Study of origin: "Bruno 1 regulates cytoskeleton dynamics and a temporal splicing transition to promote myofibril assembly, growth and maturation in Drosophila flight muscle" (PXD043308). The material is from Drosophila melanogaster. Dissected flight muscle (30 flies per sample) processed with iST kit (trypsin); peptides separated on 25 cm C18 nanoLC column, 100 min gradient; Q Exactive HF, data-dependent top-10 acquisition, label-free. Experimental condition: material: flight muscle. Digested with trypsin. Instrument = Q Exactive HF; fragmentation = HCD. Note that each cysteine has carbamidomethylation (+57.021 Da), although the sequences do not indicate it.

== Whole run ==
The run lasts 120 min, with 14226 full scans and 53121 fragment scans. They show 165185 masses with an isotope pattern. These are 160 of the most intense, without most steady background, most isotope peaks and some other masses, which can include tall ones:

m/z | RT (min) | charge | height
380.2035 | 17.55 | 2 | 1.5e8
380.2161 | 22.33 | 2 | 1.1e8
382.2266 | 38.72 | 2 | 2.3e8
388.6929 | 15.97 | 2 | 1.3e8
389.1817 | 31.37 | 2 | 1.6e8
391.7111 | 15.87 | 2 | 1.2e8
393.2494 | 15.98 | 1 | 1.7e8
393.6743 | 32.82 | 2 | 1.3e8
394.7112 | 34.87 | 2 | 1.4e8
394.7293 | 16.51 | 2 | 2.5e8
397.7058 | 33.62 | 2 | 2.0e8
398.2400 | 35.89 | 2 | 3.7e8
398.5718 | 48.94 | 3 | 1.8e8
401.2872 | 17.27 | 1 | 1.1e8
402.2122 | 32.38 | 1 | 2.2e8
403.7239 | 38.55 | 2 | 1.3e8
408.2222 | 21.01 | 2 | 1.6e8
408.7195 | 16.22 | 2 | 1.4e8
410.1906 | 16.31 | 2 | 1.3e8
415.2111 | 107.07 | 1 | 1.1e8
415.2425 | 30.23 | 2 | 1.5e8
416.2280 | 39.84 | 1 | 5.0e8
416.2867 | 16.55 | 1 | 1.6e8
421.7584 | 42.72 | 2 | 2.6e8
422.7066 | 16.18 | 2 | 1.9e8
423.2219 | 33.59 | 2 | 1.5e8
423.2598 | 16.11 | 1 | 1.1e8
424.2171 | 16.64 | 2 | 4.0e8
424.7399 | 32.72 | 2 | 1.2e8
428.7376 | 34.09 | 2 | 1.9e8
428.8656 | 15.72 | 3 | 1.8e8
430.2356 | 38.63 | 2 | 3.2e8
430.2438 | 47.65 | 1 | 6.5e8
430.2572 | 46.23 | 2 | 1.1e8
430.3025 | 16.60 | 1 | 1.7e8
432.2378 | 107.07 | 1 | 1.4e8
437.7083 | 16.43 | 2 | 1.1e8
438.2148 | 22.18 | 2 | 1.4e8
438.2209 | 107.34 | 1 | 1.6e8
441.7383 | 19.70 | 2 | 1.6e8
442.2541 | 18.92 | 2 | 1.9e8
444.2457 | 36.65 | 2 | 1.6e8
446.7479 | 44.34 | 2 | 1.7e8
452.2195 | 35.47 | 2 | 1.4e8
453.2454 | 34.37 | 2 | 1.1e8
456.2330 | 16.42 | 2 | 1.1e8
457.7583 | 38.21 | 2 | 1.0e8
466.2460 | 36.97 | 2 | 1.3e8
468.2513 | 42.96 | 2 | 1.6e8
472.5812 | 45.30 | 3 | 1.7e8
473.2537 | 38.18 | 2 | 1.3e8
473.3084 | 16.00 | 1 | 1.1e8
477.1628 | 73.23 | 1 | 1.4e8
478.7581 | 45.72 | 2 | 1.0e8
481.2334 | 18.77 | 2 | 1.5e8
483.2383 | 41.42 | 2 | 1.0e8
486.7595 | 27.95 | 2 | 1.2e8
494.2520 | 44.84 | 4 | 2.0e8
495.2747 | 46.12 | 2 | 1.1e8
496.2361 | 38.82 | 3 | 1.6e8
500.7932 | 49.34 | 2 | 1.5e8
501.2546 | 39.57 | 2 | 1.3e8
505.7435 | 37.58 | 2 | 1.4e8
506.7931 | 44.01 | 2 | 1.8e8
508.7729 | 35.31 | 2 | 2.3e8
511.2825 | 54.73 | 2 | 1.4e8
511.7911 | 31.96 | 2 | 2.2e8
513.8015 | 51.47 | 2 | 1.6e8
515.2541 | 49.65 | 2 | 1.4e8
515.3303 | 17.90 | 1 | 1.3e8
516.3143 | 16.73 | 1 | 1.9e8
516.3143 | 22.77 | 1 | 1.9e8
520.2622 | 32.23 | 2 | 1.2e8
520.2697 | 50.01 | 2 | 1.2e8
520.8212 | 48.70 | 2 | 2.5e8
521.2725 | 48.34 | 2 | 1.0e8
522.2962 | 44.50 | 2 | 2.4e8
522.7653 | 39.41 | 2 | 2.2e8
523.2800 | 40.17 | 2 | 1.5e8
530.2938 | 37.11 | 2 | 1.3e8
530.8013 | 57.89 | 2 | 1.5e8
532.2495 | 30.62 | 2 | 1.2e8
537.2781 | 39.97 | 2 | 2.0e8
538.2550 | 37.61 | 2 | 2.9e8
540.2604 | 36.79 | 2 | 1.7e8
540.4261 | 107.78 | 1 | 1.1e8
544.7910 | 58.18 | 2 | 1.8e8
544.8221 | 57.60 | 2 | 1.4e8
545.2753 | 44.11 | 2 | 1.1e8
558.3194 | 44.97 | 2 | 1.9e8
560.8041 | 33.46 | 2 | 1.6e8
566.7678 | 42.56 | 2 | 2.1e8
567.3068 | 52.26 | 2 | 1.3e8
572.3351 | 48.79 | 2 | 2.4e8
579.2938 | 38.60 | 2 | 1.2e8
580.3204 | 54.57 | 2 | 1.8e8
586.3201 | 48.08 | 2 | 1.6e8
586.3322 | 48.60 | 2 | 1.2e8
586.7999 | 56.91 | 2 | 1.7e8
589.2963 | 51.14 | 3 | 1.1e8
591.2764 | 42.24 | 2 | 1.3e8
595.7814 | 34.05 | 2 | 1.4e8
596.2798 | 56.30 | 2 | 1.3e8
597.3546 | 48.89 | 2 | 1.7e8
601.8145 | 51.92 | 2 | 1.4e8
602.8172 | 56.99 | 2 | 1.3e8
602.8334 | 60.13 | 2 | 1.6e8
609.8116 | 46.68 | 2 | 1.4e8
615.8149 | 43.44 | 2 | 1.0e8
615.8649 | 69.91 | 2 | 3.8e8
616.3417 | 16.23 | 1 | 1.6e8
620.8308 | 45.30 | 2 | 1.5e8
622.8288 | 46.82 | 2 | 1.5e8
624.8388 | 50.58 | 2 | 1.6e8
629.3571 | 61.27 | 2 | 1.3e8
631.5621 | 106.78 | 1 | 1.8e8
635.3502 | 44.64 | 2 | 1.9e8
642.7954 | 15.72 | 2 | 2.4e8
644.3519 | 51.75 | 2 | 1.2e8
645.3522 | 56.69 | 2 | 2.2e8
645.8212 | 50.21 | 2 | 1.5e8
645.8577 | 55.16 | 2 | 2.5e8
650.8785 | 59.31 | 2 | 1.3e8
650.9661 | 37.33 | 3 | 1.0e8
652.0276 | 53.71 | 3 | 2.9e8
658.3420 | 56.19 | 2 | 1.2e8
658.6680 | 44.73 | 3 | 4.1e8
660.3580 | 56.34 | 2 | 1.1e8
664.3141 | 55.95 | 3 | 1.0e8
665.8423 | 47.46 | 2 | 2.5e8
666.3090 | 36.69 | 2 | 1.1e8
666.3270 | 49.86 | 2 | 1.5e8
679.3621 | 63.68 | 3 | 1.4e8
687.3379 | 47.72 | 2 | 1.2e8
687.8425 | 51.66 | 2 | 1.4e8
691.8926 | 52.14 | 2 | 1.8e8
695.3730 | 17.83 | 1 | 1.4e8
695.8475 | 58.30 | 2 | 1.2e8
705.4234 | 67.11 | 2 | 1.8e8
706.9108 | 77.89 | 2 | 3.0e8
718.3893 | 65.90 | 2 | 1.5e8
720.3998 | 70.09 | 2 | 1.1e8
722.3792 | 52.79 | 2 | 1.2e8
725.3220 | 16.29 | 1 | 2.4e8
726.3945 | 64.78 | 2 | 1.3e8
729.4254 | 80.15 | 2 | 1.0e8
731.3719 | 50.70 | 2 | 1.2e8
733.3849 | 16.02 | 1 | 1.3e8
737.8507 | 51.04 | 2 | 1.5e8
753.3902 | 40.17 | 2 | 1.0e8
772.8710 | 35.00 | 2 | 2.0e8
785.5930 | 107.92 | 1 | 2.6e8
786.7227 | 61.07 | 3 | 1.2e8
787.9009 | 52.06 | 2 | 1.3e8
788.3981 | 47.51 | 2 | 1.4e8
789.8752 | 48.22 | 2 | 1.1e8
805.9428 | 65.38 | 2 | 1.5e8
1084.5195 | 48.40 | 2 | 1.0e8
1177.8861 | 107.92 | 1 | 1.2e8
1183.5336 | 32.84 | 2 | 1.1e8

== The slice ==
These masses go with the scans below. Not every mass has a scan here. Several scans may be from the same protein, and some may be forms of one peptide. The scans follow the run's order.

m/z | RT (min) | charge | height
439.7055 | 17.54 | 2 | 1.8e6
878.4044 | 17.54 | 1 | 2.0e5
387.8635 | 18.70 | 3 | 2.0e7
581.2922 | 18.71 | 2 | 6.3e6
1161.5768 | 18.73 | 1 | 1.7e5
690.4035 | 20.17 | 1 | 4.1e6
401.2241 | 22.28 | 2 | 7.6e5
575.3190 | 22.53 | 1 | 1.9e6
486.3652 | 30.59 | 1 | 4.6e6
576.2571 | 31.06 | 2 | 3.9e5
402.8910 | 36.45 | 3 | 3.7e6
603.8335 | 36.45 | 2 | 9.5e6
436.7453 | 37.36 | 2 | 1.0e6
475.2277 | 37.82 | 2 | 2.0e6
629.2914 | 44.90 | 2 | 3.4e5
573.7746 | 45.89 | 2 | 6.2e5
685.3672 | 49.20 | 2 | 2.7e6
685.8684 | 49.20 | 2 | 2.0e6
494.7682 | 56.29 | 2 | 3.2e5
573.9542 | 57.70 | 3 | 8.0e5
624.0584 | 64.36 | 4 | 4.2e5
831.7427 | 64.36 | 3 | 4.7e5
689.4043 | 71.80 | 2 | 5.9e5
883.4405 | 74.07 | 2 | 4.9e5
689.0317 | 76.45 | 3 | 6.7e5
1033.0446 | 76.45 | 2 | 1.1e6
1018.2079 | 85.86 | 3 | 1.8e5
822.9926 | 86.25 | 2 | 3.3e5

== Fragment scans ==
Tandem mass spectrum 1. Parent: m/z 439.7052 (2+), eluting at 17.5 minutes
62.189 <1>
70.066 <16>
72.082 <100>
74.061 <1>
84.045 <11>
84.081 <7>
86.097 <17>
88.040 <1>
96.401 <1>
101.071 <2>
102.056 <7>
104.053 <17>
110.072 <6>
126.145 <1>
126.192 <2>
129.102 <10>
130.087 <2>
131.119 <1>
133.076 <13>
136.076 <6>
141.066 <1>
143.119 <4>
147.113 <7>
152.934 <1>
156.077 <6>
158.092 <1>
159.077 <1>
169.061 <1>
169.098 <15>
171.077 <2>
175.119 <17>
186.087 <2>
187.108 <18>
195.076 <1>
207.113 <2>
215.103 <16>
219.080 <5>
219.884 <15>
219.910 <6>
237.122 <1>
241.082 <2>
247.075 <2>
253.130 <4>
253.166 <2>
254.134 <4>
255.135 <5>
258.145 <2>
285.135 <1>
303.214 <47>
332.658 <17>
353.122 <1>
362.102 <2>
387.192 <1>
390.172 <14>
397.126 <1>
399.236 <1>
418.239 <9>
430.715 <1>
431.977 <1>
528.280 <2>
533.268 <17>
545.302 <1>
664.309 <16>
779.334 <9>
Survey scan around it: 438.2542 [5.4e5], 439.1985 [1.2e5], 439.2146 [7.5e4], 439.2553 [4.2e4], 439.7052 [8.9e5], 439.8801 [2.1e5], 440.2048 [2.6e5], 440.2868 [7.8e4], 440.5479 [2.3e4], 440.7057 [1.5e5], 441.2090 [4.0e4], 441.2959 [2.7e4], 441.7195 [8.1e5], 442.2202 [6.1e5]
Sequence: VDMDDKR
Conf.: very high, 99%
Also possible: nothing close
From: 10 kDa heat shock protein, mitochondrial (anon-WO0140519.48, Q9VFN5)
Fragment annotation:
mz,ion
175.119,y(1) +R
303.214,y(2) +K
418.239,y(3) +D
533.268,y(4) +D
664.309,y(5) +M
332.658,y(5) 2+
779.334,y(6) +D
390.172,y(6) 2+
215.103,b(2) +VD
158.092,y(1)-NH3
187.108,a(2)
219.080,internal DM-CO
247.075,internal DM
362.102,internal DMD
72.082,V immonium
84.081,K-NH3 immonium
88.040,D immonium
104.053,M immonium

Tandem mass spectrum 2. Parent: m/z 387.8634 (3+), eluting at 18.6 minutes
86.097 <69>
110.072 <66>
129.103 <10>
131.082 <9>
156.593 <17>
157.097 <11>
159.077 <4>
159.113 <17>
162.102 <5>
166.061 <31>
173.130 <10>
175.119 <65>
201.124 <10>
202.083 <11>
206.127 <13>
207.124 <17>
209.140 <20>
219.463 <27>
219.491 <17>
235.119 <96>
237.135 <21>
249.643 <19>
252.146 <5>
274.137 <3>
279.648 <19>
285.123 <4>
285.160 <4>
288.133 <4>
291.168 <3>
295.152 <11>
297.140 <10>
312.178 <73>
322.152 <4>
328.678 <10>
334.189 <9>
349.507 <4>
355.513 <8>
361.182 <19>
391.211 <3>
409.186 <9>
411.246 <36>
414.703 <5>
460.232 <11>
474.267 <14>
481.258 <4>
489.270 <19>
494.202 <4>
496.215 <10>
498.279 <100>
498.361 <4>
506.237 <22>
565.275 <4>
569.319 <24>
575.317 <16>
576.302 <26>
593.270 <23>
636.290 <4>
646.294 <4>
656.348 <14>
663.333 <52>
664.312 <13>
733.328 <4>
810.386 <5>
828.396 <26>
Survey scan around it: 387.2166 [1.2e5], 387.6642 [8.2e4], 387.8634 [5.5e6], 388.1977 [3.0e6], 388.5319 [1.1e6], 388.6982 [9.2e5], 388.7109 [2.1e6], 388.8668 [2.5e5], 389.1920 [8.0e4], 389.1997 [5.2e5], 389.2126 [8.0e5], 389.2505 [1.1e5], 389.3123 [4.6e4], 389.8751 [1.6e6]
Sequence: PHVGDSASVHR
Conf.: very high, 99%
Also possible: nothing close
From: Small ribosomal subunit protein uS10 (RpS20, P55828)
Fragment annotation:
mz,ion
175.119,y(1) +R
312.178,y(2) +H
156.593,y(2) 2+
411.246,y(3) +V
206.127,y(3) 2+
498.279,y(4) +S
249.643,y(4) 2+
569.319,y(5) +A
285.160,y(5) 2+
656.348,y(6) +S
328.678,y(6) 2+
828.396,y(8) +GD
414.703,y(8) 2+
355.513,y(10) 3+ +HV
235.119,b(2) +PH
334.189,b(3) +V
391.211,b(4) +G
506.237,b(5) +D
593.270,b(6) +S
297.140,b(6) 2+
664.312,b(7) +A
295.152,y(2)-NH3
810.386,y(8)-H2O
288.133,b(6)-H2O 2+
646.294,b(7)-H2O
733.328,b(8)-H2O
207.124,a(2)
565.275,a(6)
129.103,internal VG-CO
131.082,internal SA-CO
157.097,internal VG
159.077,internal SA
209.140,internal HV-CO
237.135,internal HV
409.186,internal HVGD
110.072,H immonium

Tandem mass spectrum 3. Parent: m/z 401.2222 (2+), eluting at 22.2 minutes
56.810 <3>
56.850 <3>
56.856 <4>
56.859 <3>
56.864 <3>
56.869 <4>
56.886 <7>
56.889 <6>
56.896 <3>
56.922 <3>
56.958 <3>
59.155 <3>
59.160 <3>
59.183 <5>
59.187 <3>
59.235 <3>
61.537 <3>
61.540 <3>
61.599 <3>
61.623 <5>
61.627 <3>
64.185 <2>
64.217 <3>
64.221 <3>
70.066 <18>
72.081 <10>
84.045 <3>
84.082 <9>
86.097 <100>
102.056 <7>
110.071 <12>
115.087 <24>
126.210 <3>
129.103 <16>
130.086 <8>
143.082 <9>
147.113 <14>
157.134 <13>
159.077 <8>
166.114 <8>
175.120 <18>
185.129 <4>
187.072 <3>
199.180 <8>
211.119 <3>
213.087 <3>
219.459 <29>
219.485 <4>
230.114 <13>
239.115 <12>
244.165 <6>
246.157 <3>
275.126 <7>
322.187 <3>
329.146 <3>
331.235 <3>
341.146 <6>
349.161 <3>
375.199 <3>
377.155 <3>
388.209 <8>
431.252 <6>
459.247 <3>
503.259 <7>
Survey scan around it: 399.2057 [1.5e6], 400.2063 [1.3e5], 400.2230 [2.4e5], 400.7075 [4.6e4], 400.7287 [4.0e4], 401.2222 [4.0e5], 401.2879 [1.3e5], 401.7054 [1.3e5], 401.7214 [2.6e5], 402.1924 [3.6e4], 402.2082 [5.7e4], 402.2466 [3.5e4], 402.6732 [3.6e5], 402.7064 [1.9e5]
Sequence: no peptide assigned

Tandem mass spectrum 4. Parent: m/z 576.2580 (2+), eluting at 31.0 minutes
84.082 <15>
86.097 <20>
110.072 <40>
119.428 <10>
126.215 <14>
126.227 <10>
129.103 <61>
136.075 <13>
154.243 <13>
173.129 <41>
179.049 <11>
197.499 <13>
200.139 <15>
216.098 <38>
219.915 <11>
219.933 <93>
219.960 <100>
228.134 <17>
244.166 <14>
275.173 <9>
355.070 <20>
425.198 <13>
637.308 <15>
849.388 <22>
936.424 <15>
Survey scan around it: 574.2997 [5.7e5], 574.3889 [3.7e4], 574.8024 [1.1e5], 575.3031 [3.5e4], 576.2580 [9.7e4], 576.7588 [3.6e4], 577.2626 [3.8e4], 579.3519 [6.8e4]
Sequence: NTSPDGGNFSR
Conf.: high, 90%
Also possible: nothing close
From: LD23647p (Dmel\CG5787, Q9VK59)
Fragment annotation:
mz,ion
637.308,y(6)
849.388,y(8) +PD
425.198,y(8) 2+
936.424,y(9) +S
216.098,b(2) +NT

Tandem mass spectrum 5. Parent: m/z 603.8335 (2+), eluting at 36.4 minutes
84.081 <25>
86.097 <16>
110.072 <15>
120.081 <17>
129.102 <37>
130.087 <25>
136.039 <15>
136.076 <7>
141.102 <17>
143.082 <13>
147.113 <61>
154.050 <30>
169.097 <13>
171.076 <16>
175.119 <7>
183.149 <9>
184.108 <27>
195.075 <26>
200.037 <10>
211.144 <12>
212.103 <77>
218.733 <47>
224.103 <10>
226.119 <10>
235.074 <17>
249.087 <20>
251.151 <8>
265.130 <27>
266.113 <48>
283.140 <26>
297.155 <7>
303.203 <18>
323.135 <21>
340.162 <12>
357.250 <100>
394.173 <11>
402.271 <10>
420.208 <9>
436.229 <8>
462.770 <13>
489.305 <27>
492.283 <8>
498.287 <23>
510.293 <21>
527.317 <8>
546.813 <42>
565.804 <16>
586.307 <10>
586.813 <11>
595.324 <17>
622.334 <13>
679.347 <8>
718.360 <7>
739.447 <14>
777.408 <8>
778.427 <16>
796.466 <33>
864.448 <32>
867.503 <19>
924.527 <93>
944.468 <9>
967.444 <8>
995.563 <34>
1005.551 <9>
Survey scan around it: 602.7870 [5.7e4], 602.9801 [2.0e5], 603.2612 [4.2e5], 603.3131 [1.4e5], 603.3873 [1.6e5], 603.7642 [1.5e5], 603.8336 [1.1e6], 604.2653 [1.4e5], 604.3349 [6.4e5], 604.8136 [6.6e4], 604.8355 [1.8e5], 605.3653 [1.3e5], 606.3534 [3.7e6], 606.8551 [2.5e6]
Sequence: NPAGAGHLSVGVK
Conf.: very high, 99%
Also possible: nothing close
From: 10 kDa heat shock protein, mitochondrial (anon-WO0140519.48, Q9VFN5)
Fragment annotation:
mz,ion
147.113,y(1) +K
303.203,y(3) +GV
402.271,y(4) +V
489.305,y(5) +S
739.447,y(7) +HL
796.466,y(8) +G
867.503,y(9) +A
924.527,y(10) +G
462.770,y(10) 2+
995.563,y(11) +A
498.287,y(11) 2+
546.813,y(12) 2+ +P
212.103,b(2) +NP
283.140,b(3) +A
340.162,b(4) +G
718.360,b(8)
129.102,y(1)-H2O
130.087,y(1)-NH3
195.075,b(2)-NH3
265.130,b(3)-H2O
266.113,b(3)-NH3
323.135,b(4)-NH3
394.173,b(5)-NH3
944.468,b(11)-NH3
184.108,a(2)
595.324,parent-NH3 2+
141.102,internal PA-CO
169.097,internal PA
226.119,internal PAG
251.151,internal HL
297.155,internal PAGA
84.081,K-NH3 immonium
86.097,L/I immonium
110.072,H immonium

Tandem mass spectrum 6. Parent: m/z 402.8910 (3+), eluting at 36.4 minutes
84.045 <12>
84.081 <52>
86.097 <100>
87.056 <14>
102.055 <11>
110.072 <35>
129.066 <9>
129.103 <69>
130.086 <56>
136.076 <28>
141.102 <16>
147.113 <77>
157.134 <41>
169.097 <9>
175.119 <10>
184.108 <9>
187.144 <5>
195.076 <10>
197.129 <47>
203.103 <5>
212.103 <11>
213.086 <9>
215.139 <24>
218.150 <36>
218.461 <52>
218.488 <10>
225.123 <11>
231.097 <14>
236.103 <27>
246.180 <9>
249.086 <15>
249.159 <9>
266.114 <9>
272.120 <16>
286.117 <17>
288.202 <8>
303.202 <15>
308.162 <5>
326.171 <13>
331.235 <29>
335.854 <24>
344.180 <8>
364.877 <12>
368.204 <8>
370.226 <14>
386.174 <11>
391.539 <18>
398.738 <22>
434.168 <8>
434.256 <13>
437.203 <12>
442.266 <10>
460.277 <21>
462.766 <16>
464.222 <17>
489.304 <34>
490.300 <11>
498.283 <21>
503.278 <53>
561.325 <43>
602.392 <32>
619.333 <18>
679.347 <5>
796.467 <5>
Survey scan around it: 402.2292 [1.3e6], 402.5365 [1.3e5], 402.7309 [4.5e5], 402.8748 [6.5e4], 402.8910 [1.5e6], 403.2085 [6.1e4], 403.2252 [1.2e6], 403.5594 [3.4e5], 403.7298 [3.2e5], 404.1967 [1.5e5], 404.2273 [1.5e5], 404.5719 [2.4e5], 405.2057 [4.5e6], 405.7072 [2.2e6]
Same neutral mass as scan 5, in a different charge state and at about the same time. Recurring here: that scan's b(2), y(1), y(3), y(5), y(8), y(10) 2+ and y(11) 2+.
Sequence: NPAGAGHLSVGVK
Conf.: very high, 99%
Also possible: nothing close
From: 10 kDa heat shock protein, mitochondrial (anon-WO0140519.48, Q9VFN5)
Fragment annotation:
mz,ion
147.113,y(1) +K
246.180,y(2) +V
303.202,y(3) +G
489.304,y(5) +SV
602.392,y(6) +L
370.226,y(7) 2+ +H
796.467,y(8) +G
398.738,y(8) 2+
434.256,y(9) 2+ +A
462.766,y(10) 2+ +G
498.283,y(11) 2+ +A
364.877,y(12) 3+ +P
212.103,b(2) +NP
129.103,y(1)-H2O
130.086,y(1)-NH3
195.076,b(2)-NH3
266.114,b(3)-NH3
87.056,a(1)
184.108,a(2)
84.081,K-NH3 immonium
86.097,L/I immonium
110.072,H immonium

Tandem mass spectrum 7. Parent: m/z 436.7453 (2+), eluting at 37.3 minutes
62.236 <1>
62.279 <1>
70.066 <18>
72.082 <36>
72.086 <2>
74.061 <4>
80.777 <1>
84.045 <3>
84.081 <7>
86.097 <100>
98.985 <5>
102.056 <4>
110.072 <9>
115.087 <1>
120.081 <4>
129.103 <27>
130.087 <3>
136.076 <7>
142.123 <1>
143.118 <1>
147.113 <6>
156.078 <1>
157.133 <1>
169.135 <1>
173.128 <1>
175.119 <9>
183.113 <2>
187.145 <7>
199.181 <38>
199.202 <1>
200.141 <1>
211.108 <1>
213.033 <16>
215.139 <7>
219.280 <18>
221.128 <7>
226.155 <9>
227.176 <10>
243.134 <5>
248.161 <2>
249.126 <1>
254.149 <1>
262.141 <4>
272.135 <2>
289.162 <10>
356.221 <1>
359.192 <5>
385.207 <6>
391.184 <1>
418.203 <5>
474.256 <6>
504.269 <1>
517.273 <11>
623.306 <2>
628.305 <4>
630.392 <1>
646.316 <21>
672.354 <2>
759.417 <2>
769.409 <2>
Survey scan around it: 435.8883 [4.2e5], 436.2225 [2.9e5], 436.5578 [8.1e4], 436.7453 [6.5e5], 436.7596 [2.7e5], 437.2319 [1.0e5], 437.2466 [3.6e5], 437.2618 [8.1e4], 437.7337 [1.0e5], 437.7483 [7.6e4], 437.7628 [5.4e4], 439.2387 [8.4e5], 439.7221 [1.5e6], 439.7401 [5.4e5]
Sequence: LLEVENR
Conf.: very high, 98%
Also possible: nothing close
From: LD23647p (Dmel\CG5787, Q9VK59)
Fragment annotation:
mz,ion
175.119,y(1) +R
289.162,y(2) +N
418.203,y(3) +E
517.273,y(4) +V
646.316,y(5) +E
227.176,b(2) +LL
356.221,b(3) +E
272.135,y(2)-NH3
628.305,y(5)-H2O
199.181,a(2)
215.139,internal LE-CO
243.134,internal LE
72.082,V immonium
84.045,E-H2O immonium
86.097,L/I immonium
102.056,E immonium

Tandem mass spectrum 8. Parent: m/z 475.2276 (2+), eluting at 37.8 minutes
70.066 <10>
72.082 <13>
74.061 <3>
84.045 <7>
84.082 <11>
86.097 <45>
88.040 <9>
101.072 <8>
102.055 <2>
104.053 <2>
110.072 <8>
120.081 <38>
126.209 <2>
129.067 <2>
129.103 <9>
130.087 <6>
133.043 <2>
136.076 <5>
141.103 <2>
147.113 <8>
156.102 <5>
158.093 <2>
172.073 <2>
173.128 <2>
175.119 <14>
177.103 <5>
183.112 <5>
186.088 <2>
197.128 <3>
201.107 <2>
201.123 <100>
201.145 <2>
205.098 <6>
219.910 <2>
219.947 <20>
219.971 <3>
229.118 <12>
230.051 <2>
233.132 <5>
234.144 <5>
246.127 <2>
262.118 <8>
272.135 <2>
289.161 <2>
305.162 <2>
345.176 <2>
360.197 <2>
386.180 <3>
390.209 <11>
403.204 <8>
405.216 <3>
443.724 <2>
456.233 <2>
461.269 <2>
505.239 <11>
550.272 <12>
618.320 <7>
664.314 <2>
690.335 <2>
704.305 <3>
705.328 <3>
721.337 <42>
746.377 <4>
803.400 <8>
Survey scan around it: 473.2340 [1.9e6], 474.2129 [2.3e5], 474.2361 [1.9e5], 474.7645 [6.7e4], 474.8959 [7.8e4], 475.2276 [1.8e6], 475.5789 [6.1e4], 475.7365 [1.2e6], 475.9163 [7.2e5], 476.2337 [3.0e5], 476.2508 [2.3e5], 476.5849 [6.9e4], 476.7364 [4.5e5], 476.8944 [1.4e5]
Sequence: DIGNFNNR
Conf.: very high, 99%
Also possible: nothing close
From: LD23647p (Dmel\CG5787, Q9VK59)
Fragment annotation:
mz,ion
175.119,y(1) +R
289.161,y(2) +N
403.204,y(3) +N
550.272,y(4) +F
664.314,y(5) +N
721.337,y(6) +G
229.118,b(2) +DI
158.093,y(1)-NH3
272.135,y(2)-NH3
386.180,y(3)-NH3
704.305,y(6)-NH3
88.040,a(1)
201.123,a(2)
172.073,internal GN
86.097,L/I immonium
120.081,F immonium
Likely co-fragmented peptide: FGGALDGSAR/2 at m/z 475.74, with b(2) 205.098, b(3) 262.118, y(4) 390.209, y(5) 505.239, y(6) 618.320, y(8) 746.377, y(9) 803.400

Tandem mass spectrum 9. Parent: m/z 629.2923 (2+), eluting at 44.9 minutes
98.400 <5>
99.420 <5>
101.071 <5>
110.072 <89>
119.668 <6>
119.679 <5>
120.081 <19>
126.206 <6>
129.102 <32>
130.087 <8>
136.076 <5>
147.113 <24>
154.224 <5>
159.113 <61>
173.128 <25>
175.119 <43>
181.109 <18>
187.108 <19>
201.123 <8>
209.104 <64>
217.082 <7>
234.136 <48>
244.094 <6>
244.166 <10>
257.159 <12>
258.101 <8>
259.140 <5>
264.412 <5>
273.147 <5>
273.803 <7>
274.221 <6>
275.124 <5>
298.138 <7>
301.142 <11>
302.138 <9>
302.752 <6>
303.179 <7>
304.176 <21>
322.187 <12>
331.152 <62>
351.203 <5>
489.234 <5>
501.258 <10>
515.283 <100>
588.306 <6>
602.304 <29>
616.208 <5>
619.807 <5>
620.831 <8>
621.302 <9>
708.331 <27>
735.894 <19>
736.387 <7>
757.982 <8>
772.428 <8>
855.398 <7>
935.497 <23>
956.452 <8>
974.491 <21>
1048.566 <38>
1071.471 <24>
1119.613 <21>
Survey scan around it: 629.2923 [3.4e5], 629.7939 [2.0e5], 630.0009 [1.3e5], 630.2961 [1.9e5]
Sequence: SVDTFSGPEYR
Conf.: very high, 99%
Also possible: nothing close
From: Nuclear pore membrane glycoprotein 210 (Gp210, A1Z6H7)
Fragment annotation:
mz,ion
175.119,y(1) +R
621.302,y(5)
708.331,y(6) +S
855.398,y(7) +F
956.452,y(8) +T
1071.471,y(9) +D
187.108,b(2) +SV
302.138,b(3) +D
159.113,a(2)
120.081,F immonium
136.076,Y immonium
Likely co-fragmented peptide: HALYALVGEQR/2 at m/z 628.84, with b(2) 209.104, y(2) 303.179, b(3) 322.187, y(5) 588.306, y(7) 772.428, y(8) 935.497, y(10) 1119.613

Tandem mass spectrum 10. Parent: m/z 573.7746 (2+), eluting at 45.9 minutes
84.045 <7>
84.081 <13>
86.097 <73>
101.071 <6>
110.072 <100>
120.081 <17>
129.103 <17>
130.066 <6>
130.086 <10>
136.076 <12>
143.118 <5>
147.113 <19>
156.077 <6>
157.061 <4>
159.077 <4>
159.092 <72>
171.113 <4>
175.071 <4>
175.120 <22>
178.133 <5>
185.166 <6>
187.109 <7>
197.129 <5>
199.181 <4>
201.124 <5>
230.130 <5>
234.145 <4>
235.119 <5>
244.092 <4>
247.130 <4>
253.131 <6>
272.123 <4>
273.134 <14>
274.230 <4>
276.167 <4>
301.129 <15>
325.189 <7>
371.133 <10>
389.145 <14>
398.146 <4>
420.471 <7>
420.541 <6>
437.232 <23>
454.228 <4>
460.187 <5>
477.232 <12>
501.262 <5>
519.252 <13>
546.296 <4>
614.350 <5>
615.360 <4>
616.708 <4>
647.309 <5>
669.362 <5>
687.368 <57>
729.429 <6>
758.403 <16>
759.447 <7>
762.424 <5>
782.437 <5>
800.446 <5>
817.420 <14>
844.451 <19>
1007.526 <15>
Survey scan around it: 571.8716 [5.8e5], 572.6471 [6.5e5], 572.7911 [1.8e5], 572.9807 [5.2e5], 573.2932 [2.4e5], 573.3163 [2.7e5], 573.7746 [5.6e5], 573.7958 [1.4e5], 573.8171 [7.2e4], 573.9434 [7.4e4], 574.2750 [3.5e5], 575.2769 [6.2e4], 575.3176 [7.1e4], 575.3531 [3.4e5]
Sequence: SDWAPLNESK
Conf.: very high, 99%
Also possible: nothing close
From: LD23647p (Dmel\CG5787, Q9VK59)
Fragment annotation:
mz,ion
147.113,y(1) +K
234.145,y(2) +S
477.232,y(4) +NE
687.368,y(6) +PL
758.403,y(7) +A
389.145,b(3) +SDW
460.187,b(4) +A
129.103,y(1)-H2O
130.086,y(1)-NH3
669.362,y(6)-H2O
371.133,b(3)-H2O
175.071,a(2)
325.189,internal PLN
454.228,internal PLNE
84.045,E-H2O immonium
84.081,K-NH3 immonium
86.097,L/I immonium
159.092,W immonium

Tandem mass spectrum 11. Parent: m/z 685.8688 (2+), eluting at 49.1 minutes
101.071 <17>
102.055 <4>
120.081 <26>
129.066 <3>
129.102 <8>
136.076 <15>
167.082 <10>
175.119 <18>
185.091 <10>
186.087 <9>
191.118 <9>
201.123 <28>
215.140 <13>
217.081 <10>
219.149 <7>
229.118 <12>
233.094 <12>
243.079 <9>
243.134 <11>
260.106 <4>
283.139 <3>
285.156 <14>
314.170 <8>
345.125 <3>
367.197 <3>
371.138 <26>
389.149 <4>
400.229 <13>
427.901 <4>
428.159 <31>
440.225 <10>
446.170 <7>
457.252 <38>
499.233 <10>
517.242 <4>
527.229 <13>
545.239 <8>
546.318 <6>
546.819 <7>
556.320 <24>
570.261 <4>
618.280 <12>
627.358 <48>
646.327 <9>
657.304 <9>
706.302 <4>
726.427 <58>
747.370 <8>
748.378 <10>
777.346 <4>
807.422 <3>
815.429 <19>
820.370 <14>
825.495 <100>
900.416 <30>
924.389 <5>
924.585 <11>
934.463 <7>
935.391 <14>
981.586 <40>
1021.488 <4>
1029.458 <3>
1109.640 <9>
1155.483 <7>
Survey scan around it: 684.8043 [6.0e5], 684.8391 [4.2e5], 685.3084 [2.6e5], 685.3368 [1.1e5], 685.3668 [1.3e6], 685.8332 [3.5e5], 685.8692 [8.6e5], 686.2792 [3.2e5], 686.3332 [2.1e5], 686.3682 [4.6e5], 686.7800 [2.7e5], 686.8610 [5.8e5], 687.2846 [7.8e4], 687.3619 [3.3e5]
Sequence: EMQGVVVAVGPGAR as its M+1 isotope
Conf.: very high, 99%
Also possible: nothing close
From: 10 kDa heat shock protein, mitochondrial (anon-WO0140519.48, Q9VFN5)
Fragment annotation:
mz,ion
175.119,y(1) +R
400.229,y(4) +PGA
457.252,y(5) +G
556.320,y(6) +V
627.358,y(7) +A
726.427,y(8) +V
825.495,y(9) +V
981.586,y(11) +GV
1109.640,y(12) +Q
389.149,b(3) +EMQ
446.170,b(4) +G
545.239,b(5) +V
440.225,y(5)-NH3
243.079,b(2)-H2O
371.138,b(3)-H2O
428.159,b(4)-H2O
527.229,b(5)-H2O
102.055,a(1)
233.094,a(2)
517.242,a(5)
129.066,internal GA
186.087,internal QG
260.106,internal MQ
283.139,internal GPGA
285.156,internal QGV
101.071,Q immonium

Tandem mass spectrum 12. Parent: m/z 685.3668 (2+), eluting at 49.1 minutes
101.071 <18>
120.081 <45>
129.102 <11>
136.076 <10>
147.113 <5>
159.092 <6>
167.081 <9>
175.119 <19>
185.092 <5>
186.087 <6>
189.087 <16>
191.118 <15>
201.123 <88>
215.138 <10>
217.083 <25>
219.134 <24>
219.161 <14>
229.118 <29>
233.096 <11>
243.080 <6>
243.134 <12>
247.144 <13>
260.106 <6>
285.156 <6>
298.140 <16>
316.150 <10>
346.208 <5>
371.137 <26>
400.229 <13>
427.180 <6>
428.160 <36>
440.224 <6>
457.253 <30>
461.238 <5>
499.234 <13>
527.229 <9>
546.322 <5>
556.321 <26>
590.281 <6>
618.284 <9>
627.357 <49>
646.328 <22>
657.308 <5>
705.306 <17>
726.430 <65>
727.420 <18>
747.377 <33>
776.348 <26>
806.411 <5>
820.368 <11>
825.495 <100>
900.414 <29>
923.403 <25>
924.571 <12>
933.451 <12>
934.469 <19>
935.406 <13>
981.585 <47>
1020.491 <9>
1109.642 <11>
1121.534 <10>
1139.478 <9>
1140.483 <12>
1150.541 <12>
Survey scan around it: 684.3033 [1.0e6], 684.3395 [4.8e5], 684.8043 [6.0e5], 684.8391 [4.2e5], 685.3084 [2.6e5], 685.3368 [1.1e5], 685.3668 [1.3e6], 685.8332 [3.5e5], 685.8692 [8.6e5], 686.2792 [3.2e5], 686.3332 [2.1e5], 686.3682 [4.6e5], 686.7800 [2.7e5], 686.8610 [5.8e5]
Sequence: EMQGVVVAVGPGAR
Conf.: very high, 99%
Also possible: nothing close
From: 10 kDa heat shock protein, mitochondrial (anon-WO0140519.48, Q9VFN5)
Fragment annotation:
mz,ion
175.119,y(1) +R
400.229,y(4) +PGA
457.253,y(5) +G
556.321,y(6) +V
627.357,y(7) +A
726.430,y(8) +V
825.495,y(9) +V
924.571,y(10) +V
981.585,y(11) +G
1109.642,y(12) +Q
440.224,y(5)-NH3
243.080,b(2)-H2O
371.137,b(3)-H2O
428.160,b(4)-H2O
527.229,b(5)-H2O
233.096,a(2)
285.156,internal QGV
101.071,Q immonium
Likely co-fragmented peptide: DLSEFADEDQAK/2 at m/z 684.30, with y(1) 147.113, b(2) 229.118, b(3) 316.150, y(3) 346.208, y(4) 461.238, y(5) 590.281, y(6) 705.306, y(7) 776.348

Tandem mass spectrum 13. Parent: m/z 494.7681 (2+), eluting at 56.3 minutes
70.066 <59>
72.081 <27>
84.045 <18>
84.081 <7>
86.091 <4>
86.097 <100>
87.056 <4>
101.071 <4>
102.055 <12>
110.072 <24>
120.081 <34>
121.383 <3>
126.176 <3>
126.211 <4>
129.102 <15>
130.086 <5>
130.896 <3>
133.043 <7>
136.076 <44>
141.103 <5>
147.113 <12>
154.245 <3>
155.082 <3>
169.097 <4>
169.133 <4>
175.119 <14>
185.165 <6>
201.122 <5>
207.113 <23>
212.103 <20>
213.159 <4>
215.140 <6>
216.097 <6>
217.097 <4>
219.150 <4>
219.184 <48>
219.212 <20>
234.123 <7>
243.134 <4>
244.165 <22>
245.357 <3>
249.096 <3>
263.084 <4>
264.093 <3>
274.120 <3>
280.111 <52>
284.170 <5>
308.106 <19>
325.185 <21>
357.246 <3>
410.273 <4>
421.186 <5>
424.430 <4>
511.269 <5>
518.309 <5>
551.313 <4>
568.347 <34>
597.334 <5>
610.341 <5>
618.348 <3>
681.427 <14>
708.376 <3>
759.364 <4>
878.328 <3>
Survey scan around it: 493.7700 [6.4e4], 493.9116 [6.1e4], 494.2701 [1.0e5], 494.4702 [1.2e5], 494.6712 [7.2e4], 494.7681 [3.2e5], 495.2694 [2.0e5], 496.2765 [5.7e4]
Sequence: CFLPNLPK
Conf.: high, 95%
Also possible: nothing close
From: LD23647p (Dmel\CG5787, Q9VK59)
Fragment annotation:
mz,ion
147.113,y(1) +K
244.165,y(2) +P
357.246,y(3) +L
568.347,y(5) +PN
681.427,y(6) +L
308.106,b(2) +CF
421.186,b(3) +L
129.102,y(1)-H2O
130.086,y(1)-NH3
551.313,y(5)-NH3
133.043,a(1)
280.111,a(2)
212.103,internal PN
325.185,internal LPN
70.066,P immonium
84.081,K-NH3 immonium
86.097,L/I immonium
87.056,N immonium
120.081,F immonium

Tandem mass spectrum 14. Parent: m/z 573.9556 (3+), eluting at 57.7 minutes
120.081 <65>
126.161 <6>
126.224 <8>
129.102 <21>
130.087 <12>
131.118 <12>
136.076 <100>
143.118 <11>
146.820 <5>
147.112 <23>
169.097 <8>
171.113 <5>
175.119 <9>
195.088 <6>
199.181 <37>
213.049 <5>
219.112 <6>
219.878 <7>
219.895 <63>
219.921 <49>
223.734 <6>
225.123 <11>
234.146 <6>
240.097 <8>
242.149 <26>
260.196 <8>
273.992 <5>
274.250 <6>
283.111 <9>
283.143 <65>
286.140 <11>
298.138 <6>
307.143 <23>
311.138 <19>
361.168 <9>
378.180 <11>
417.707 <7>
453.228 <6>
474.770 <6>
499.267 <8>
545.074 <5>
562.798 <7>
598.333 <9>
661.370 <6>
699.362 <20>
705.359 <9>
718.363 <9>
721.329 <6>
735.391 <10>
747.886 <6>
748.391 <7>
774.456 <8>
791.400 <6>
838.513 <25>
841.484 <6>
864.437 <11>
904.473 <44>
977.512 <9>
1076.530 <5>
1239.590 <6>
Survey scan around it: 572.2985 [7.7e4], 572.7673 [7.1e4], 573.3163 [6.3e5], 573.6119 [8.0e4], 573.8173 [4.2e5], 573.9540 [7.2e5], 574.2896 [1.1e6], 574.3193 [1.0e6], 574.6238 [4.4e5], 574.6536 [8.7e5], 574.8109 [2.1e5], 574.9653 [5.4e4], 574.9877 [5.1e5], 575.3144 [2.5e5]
Sequence: YFAVDFIEHGHGLSK
Conf.: very high, 99%
Also possible: nothing close
From: Nuclear pore membrane glycoprotein 210 (Gp210, A1Z6H7)
Fragment annotation:
mz,ion
147.112,y(1) +K
234.146,y(2) +S
598.333,y(6)
735.391,y(7) +H
864.437,y(8) +E
977.512,y(9) +I
562.798,y(10) 2+ +F
1239.590,y(11) +D
705.359,y(13) 2+ +AV
311.138,b(2) +YF
129.102,y(1)-H2O
130.087,y(1)-NH3
718.363,y(7)-NH3
283.143,a(2)
286.140,internal AVD
120.081,F immonium
136.076,Y immonium

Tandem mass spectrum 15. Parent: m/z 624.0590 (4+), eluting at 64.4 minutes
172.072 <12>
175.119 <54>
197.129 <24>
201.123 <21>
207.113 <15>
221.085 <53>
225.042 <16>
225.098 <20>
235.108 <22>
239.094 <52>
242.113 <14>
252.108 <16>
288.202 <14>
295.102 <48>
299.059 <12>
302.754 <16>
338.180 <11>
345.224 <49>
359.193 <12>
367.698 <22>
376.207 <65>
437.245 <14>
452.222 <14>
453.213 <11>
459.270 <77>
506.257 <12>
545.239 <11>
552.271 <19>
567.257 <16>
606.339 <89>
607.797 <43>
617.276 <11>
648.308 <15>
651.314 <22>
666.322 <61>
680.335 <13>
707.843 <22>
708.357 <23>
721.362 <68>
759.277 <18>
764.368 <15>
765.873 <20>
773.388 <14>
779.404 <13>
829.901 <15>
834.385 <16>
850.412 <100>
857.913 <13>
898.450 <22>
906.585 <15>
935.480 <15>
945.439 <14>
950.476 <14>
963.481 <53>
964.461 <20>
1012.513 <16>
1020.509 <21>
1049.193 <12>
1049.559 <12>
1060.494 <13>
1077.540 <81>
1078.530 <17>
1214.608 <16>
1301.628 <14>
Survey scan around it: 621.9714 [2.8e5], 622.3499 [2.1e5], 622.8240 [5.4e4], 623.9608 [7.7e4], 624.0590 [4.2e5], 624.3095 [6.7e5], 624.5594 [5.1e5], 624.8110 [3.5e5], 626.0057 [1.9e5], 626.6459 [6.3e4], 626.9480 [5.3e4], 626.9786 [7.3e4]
Sequence: VSLHDNLGNELSHNIEDFNGLR
Conf.: very high, 99%
Also possible: nothing close
From: Nuclear pore membrane glycoprotein 210 (Gp210, A1Z6H7)
Fragment annotation:
mz,ion
175.119,y(1) +R
288.202,y(2) +L
345.224,y(3) +G
459.270,y(4) +N
606.339,y(5) +F
721.362,y(6) +D
850.412,y(7) +E
963.481,y(8) +I
1077.540,y(9) +N
1214.608,y(10) +H
607.797,y(10) 2+
1301.628,y(11) +S
651.314,y(11) 2+
707.843,y(12) 2+ +L
857.913,y(15) 2+ +GNE
437.245,b(4)
552.271,b(5) +D
666.322,b(6) +N
779.404,b(7) +L
950.476,b(9) +GN
765.873,b(14) 2+
1060.494,y(9)-NH3
648.308,b(6)-H2O
172.072,internal GN
201.123,internal SL
225.098,internal SH
252.108,internal HN
338.180,internal SLH
452.222,internal LSHN

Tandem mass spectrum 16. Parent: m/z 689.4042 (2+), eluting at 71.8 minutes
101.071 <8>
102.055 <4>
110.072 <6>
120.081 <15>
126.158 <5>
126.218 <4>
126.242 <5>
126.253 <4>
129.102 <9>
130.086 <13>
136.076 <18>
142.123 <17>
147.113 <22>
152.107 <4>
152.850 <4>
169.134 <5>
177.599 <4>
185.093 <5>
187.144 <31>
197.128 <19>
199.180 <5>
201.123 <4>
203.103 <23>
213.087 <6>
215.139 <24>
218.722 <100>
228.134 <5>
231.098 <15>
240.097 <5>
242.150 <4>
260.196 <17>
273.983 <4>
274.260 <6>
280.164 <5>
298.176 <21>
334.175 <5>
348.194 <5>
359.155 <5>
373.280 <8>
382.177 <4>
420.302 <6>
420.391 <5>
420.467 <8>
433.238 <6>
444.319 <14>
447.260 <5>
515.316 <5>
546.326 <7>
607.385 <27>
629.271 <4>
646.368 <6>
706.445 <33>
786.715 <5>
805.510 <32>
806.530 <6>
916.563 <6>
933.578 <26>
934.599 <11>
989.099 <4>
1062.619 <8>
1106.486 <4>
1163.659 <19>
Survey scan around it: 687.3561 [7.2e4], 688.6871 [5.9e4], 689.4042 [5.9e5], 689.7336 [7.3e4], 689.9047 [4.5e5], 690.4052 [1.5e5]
Sequence: LTTEQVVYAIIK
Conf.: very high, 99%
Also possible: nothing close
From: LD23647p (Dmel\CG5787, Q9VK59)
Fragment annotation:
mz,ion
147.113,y(1) +K
260.196,y(2) +I
373.280,y(3) +I
444.319,y(4) +A
607.385,y(5) +Y
706.445,y(6) +V
805.510,y(7) +V
933.578,y(8) +Q
1062.619,y(9) +E
1163.659,y(10) +T
215.139,b(2) +LT
129.102,y(1)-H2O
130.086,y(1)-NH3
916.563,y(8)-NH3
197.128,b(2)-H2O
298.176,b(3)-H2O
187.144,a(2)
185.093,internal TT-H2O
203.103,internal TT
213.087,internal TE-H2O
228.134,internal QV
231.098,internal TE
334.175,internal VYA
348.194,internal YAI
359.155,internal TEQ
447.260,internal VYAI
101.071,Q immonium
102.055,E immonium
136.076,Y immonium

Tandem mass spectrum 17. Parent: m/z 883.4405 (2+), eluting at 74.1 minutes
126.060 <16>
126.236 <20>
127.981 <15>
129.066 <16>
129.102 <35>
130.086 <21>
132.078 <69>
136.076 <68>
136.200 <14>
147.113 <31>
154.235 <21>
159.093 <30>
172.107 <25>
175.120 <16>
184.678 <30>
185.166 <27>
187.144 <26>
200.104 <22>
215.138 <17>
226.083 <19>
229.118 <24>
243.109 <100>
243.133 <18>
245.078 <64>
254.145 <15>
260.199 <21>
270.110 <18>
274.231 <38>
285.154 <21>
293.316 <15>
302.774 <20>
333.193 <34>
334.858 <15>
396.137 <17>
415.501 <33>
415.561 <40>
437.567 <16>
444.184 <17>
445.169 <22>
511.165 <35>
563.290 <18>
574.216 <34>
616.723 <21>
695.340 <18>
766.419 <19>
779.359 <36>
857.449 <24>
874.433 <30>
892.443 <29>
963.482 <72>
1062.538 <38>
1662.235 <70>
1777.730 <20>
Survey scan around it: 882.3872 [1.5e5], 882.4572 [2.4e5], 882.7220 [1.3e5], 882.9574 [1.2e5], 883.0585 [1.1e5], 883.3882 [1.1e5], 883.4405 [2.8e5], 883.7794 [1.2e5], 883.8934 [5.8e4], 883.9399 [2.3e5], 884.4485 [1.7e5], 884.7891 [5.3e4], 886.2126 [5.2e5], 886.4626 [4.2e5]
Sequence: QAFDELVAISETEWK
Conf.: very high, 99%
Also possible: nothing close
From: LD23647p (Dmel\CG5787, Q9VK59)
Fragment annotation:
mz,ion
147.113,y(1) +K
333.193,y(2) +W
779.359,y(6)
892.443,y(7) +I
963.482,y(8) +A
200.104,b(2) +QA
874.433,b(8)
129.102,y(1)-H2O
130.086,y(1)-NH3
445.169,b(4)-NH3
574.216,b(5)-NH3
172.107,a(2)
159.093,W immonium

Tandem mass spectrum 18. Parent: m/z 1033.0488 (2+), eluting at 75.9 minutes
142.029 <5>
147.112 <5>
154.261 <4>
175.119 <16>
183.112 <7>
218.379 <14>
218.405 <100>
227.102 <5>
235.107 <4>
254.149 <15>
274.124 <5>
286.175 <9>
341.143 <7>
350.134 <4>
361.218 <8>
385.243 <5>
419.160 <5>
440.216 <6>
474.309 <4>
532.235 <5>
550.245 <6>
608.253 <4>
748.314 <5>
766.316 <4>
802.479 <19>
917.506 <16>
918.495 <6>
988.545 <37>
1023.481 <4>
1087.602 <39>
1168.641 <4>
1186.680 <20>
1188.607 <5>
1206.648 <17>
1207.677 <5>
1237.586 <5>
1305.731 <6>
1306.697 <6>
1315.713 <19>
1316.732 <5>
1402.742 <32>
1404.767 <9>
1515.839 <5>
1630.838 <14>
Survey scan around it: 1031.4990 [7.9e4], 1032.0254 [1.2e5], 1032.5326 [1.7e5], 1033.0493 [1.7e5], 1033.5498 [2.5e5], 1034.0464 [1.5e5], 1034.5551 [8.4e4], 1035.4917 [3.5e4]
Sequence: LSAYDLSEVVADQSILSVR
Conf.: very high, 99%
Also possible: nothing close
From: Nuclear pore membrane glycoprotein 210 (Gp210, A1Z6H7)
Fragment annotation:
mz,ion
175.119,y(1) +R
361.218,y(3) +SV
474.309,y(4) +L
802.479,y(7) +QSI
917.506,y(8) +D
988.545,y(9) +A
1087.602,y(10) +V
1186.680,y(11) +V
1315.713,y(12) +E
1402.742,y(13) +S
1515.839,y(14) +L
1630.838,y(15) +D
550.245,b(5)
183.112,b(2)-H2O
254.149,b(3)-H2O
532.235,b(5)-H2O
235.107,internal AY
350.134,internal AYD

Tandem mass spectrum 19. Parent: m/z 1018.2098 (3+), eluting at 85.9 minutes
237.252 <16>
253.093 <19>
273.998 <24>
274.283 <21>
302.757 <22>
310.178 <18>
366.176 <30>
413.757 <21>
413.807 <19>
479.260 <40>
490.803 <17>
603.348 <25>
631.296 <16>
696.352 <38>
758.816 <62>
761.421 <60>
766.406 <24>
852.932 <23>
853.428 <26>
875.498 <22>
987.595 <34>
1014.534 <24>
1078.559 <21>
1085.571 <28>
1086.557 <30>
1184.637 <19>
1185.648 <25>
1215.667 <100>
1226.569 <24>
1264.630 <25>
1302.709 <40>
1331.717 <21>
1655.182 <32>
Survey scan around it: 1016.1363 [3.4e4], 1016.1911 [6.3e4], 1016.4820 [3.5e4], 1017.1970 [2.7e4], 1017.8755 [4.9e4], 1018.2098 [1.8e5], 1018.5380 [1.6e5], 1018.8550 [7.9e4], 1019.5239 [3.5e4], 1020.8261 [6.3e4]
Sequence: IHSGAVMPATLWGLSDLSPMILGTLQNTK as its M+1 isotope
Conf.: high, 90%
Also possible: nothing close
From: Nuclear pore membrane glycoprotein 210 (Gp210, A1Z6H7)
Fragment annotation:
mz,ion
603.348,y(5)
761.421,y(7) +GT
987.595,y(9) +IL
1215.667,y(11) +PM
1302.709,y(12) +S
696.352,b(7)
1078.559,b(11)
1264.630,b(12) +W
1085.571,y(20)-H2O 2+

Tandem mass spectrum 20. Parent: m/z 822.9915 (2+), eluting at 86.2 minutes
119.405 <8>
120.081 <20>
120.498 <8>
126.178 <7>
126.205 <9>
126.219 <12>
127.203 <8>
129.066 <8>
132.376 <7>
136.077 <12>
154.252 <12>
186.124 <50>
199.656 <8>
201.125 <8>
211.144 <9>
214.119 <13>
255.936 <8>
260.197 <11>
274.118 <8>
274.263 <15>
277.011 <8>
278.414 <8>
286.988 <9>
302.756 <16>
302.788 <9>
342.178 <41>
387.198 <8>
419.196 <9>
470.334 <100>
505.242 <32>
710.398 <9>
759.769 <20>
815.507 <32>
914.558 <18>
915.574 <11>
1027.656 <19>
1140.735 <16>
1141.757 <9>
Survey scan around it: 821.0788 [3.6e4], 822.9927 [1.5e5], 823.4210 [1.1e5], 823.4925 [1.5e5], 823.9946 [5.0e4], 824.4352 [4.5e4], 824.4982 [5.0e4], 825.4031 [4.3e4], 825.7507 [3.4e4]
Sequence: NVQYILVTLMPILK
Conf.: very high, 99%
Also possible: nothing close
From: Nuclear pore membrane glycoprotein 210 (Gp210, A1Z6H7)
Fragment annotation:
mz,ion
260.197,y(2) +LK
470.334,y(4) +PI
815.507,y(7) +TLM
1027.656,y(9) +LV
1140.735,y(10) +I
214.119,b(2) +NV
342.178,b(3) +Q
505.242,b(4) +Y
186.124,a(2)
201.125,internal VT
211.144,internal PI
136.077,Y immonium

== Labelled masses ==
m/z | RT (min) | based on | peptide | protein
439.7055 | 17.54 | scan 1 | VDMDDKR | 10 kDa heat shock protein, mitochondrial (Q9VFN5)
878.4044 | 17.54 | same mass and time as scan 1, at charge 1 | VDMDDKR | 10 kDa heat shock protein, mitochondrial (Q9VFN5)
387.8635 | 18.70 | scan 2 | PHVGDSASVHR | RpS20
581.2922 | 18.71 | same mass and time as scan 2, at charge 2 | PHVGDSASVHR | RpS20
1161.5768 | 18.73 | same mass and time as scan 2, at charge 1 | PHVGDSASVHR | RpS20
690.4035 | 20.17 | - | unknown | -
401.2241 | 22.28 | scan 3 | unknown | -
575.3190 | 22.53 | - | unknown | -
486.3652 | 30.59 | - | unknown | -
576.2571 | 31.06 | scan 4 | NTSPDGGNFSR | LD23647p (Q9VK59)
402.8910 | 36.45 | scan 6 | NPAGAGHLSVGVK | 10 kDa heat shock protein, mitochondrial (Q9VFN5)
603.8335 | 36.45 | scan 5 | NPAGAGHLSVGVK | 10 kDa heat shock protein, mitochondrial (Q9VFN5)
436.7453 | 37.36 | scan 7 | LLEVENR | LD23647p (Q9VK59)
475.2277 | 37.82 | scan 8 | DIGNFNNR | LD23647p (Q9VK59)
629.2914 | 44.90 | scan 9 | SVDTFSGPEYR | Gp210
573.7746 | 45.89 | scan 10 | SDWAPLNESK | LD23647p (Q9VK59)
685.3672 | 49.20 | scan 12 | EMQGVVVAVGPGAR | 10 kDa heat shock protein, mitochondrial (Q9VFN5)
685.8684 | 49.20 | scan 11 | EMQGVVVAVGPGAR as its M+1 isotope | 10 kDa heat shock protein, mitochondrial (Q9VFN5)
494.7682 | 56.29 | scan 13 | CFLPNLPK | LD23647p (Q9VK59)
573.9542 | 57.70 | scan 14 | YFAVDFIEHGHGLSK | Gp210
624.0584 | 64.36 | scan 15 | VSLHDNLGNELSHNIEDFNGLR | Gp210
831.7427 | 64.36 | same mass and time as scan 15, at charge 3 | VSLHDNLGNELSHNIEDFNGLR | Gp210
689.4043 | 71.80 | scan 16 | LTTEQVVYAIIK | LD23647p (Q9VK59)
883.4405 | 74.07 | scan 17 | QAFDELVAISETEWK | LD23647p (Q9VK59)
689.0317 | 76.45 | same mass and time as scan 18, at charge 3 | LSAYDLSEVVADQSILSVR | Gp210
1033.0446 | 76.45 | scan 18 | LSAYDLSEVVADQSILSVR | Gp210
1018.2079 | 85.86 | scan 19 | IHSGAVMPATLWGLSDLSPMILGTLQNTK as its M+1 isotope | Gp210
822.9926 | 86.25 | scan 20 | NVQYILVTLMPILK | Gp210

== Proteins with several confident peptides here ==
- Scans 1, 5, 6, 11 and 12: 3 peptides of 10 kDa heat shock protein, mitochondrial (anon-WO0140519.48, Q9VFN5). These scans cover residues 40-66 and 81-87 of its 102 residues.
- Scans 4, 7, 8, 10, 13, 16 and 17: 7 peptides of LD23647p (Dmel\CG5787, Q9VK59). These scans cover residues 76-86, 154-160, 295-302, 763-772, 806-825 and 926-940 of its 950 residues.
- Scans 9, 14, 15, 18, 19 and 20: 6 peptides of Nuclear pore membrane glycoprotein 210 (Gp210, A1Z6H7). These scans cover residues 1004-1022, 1169-1197, 1344-1357, 1375-1396, 1540-1550 and 1702-1716 of its 1876 residues.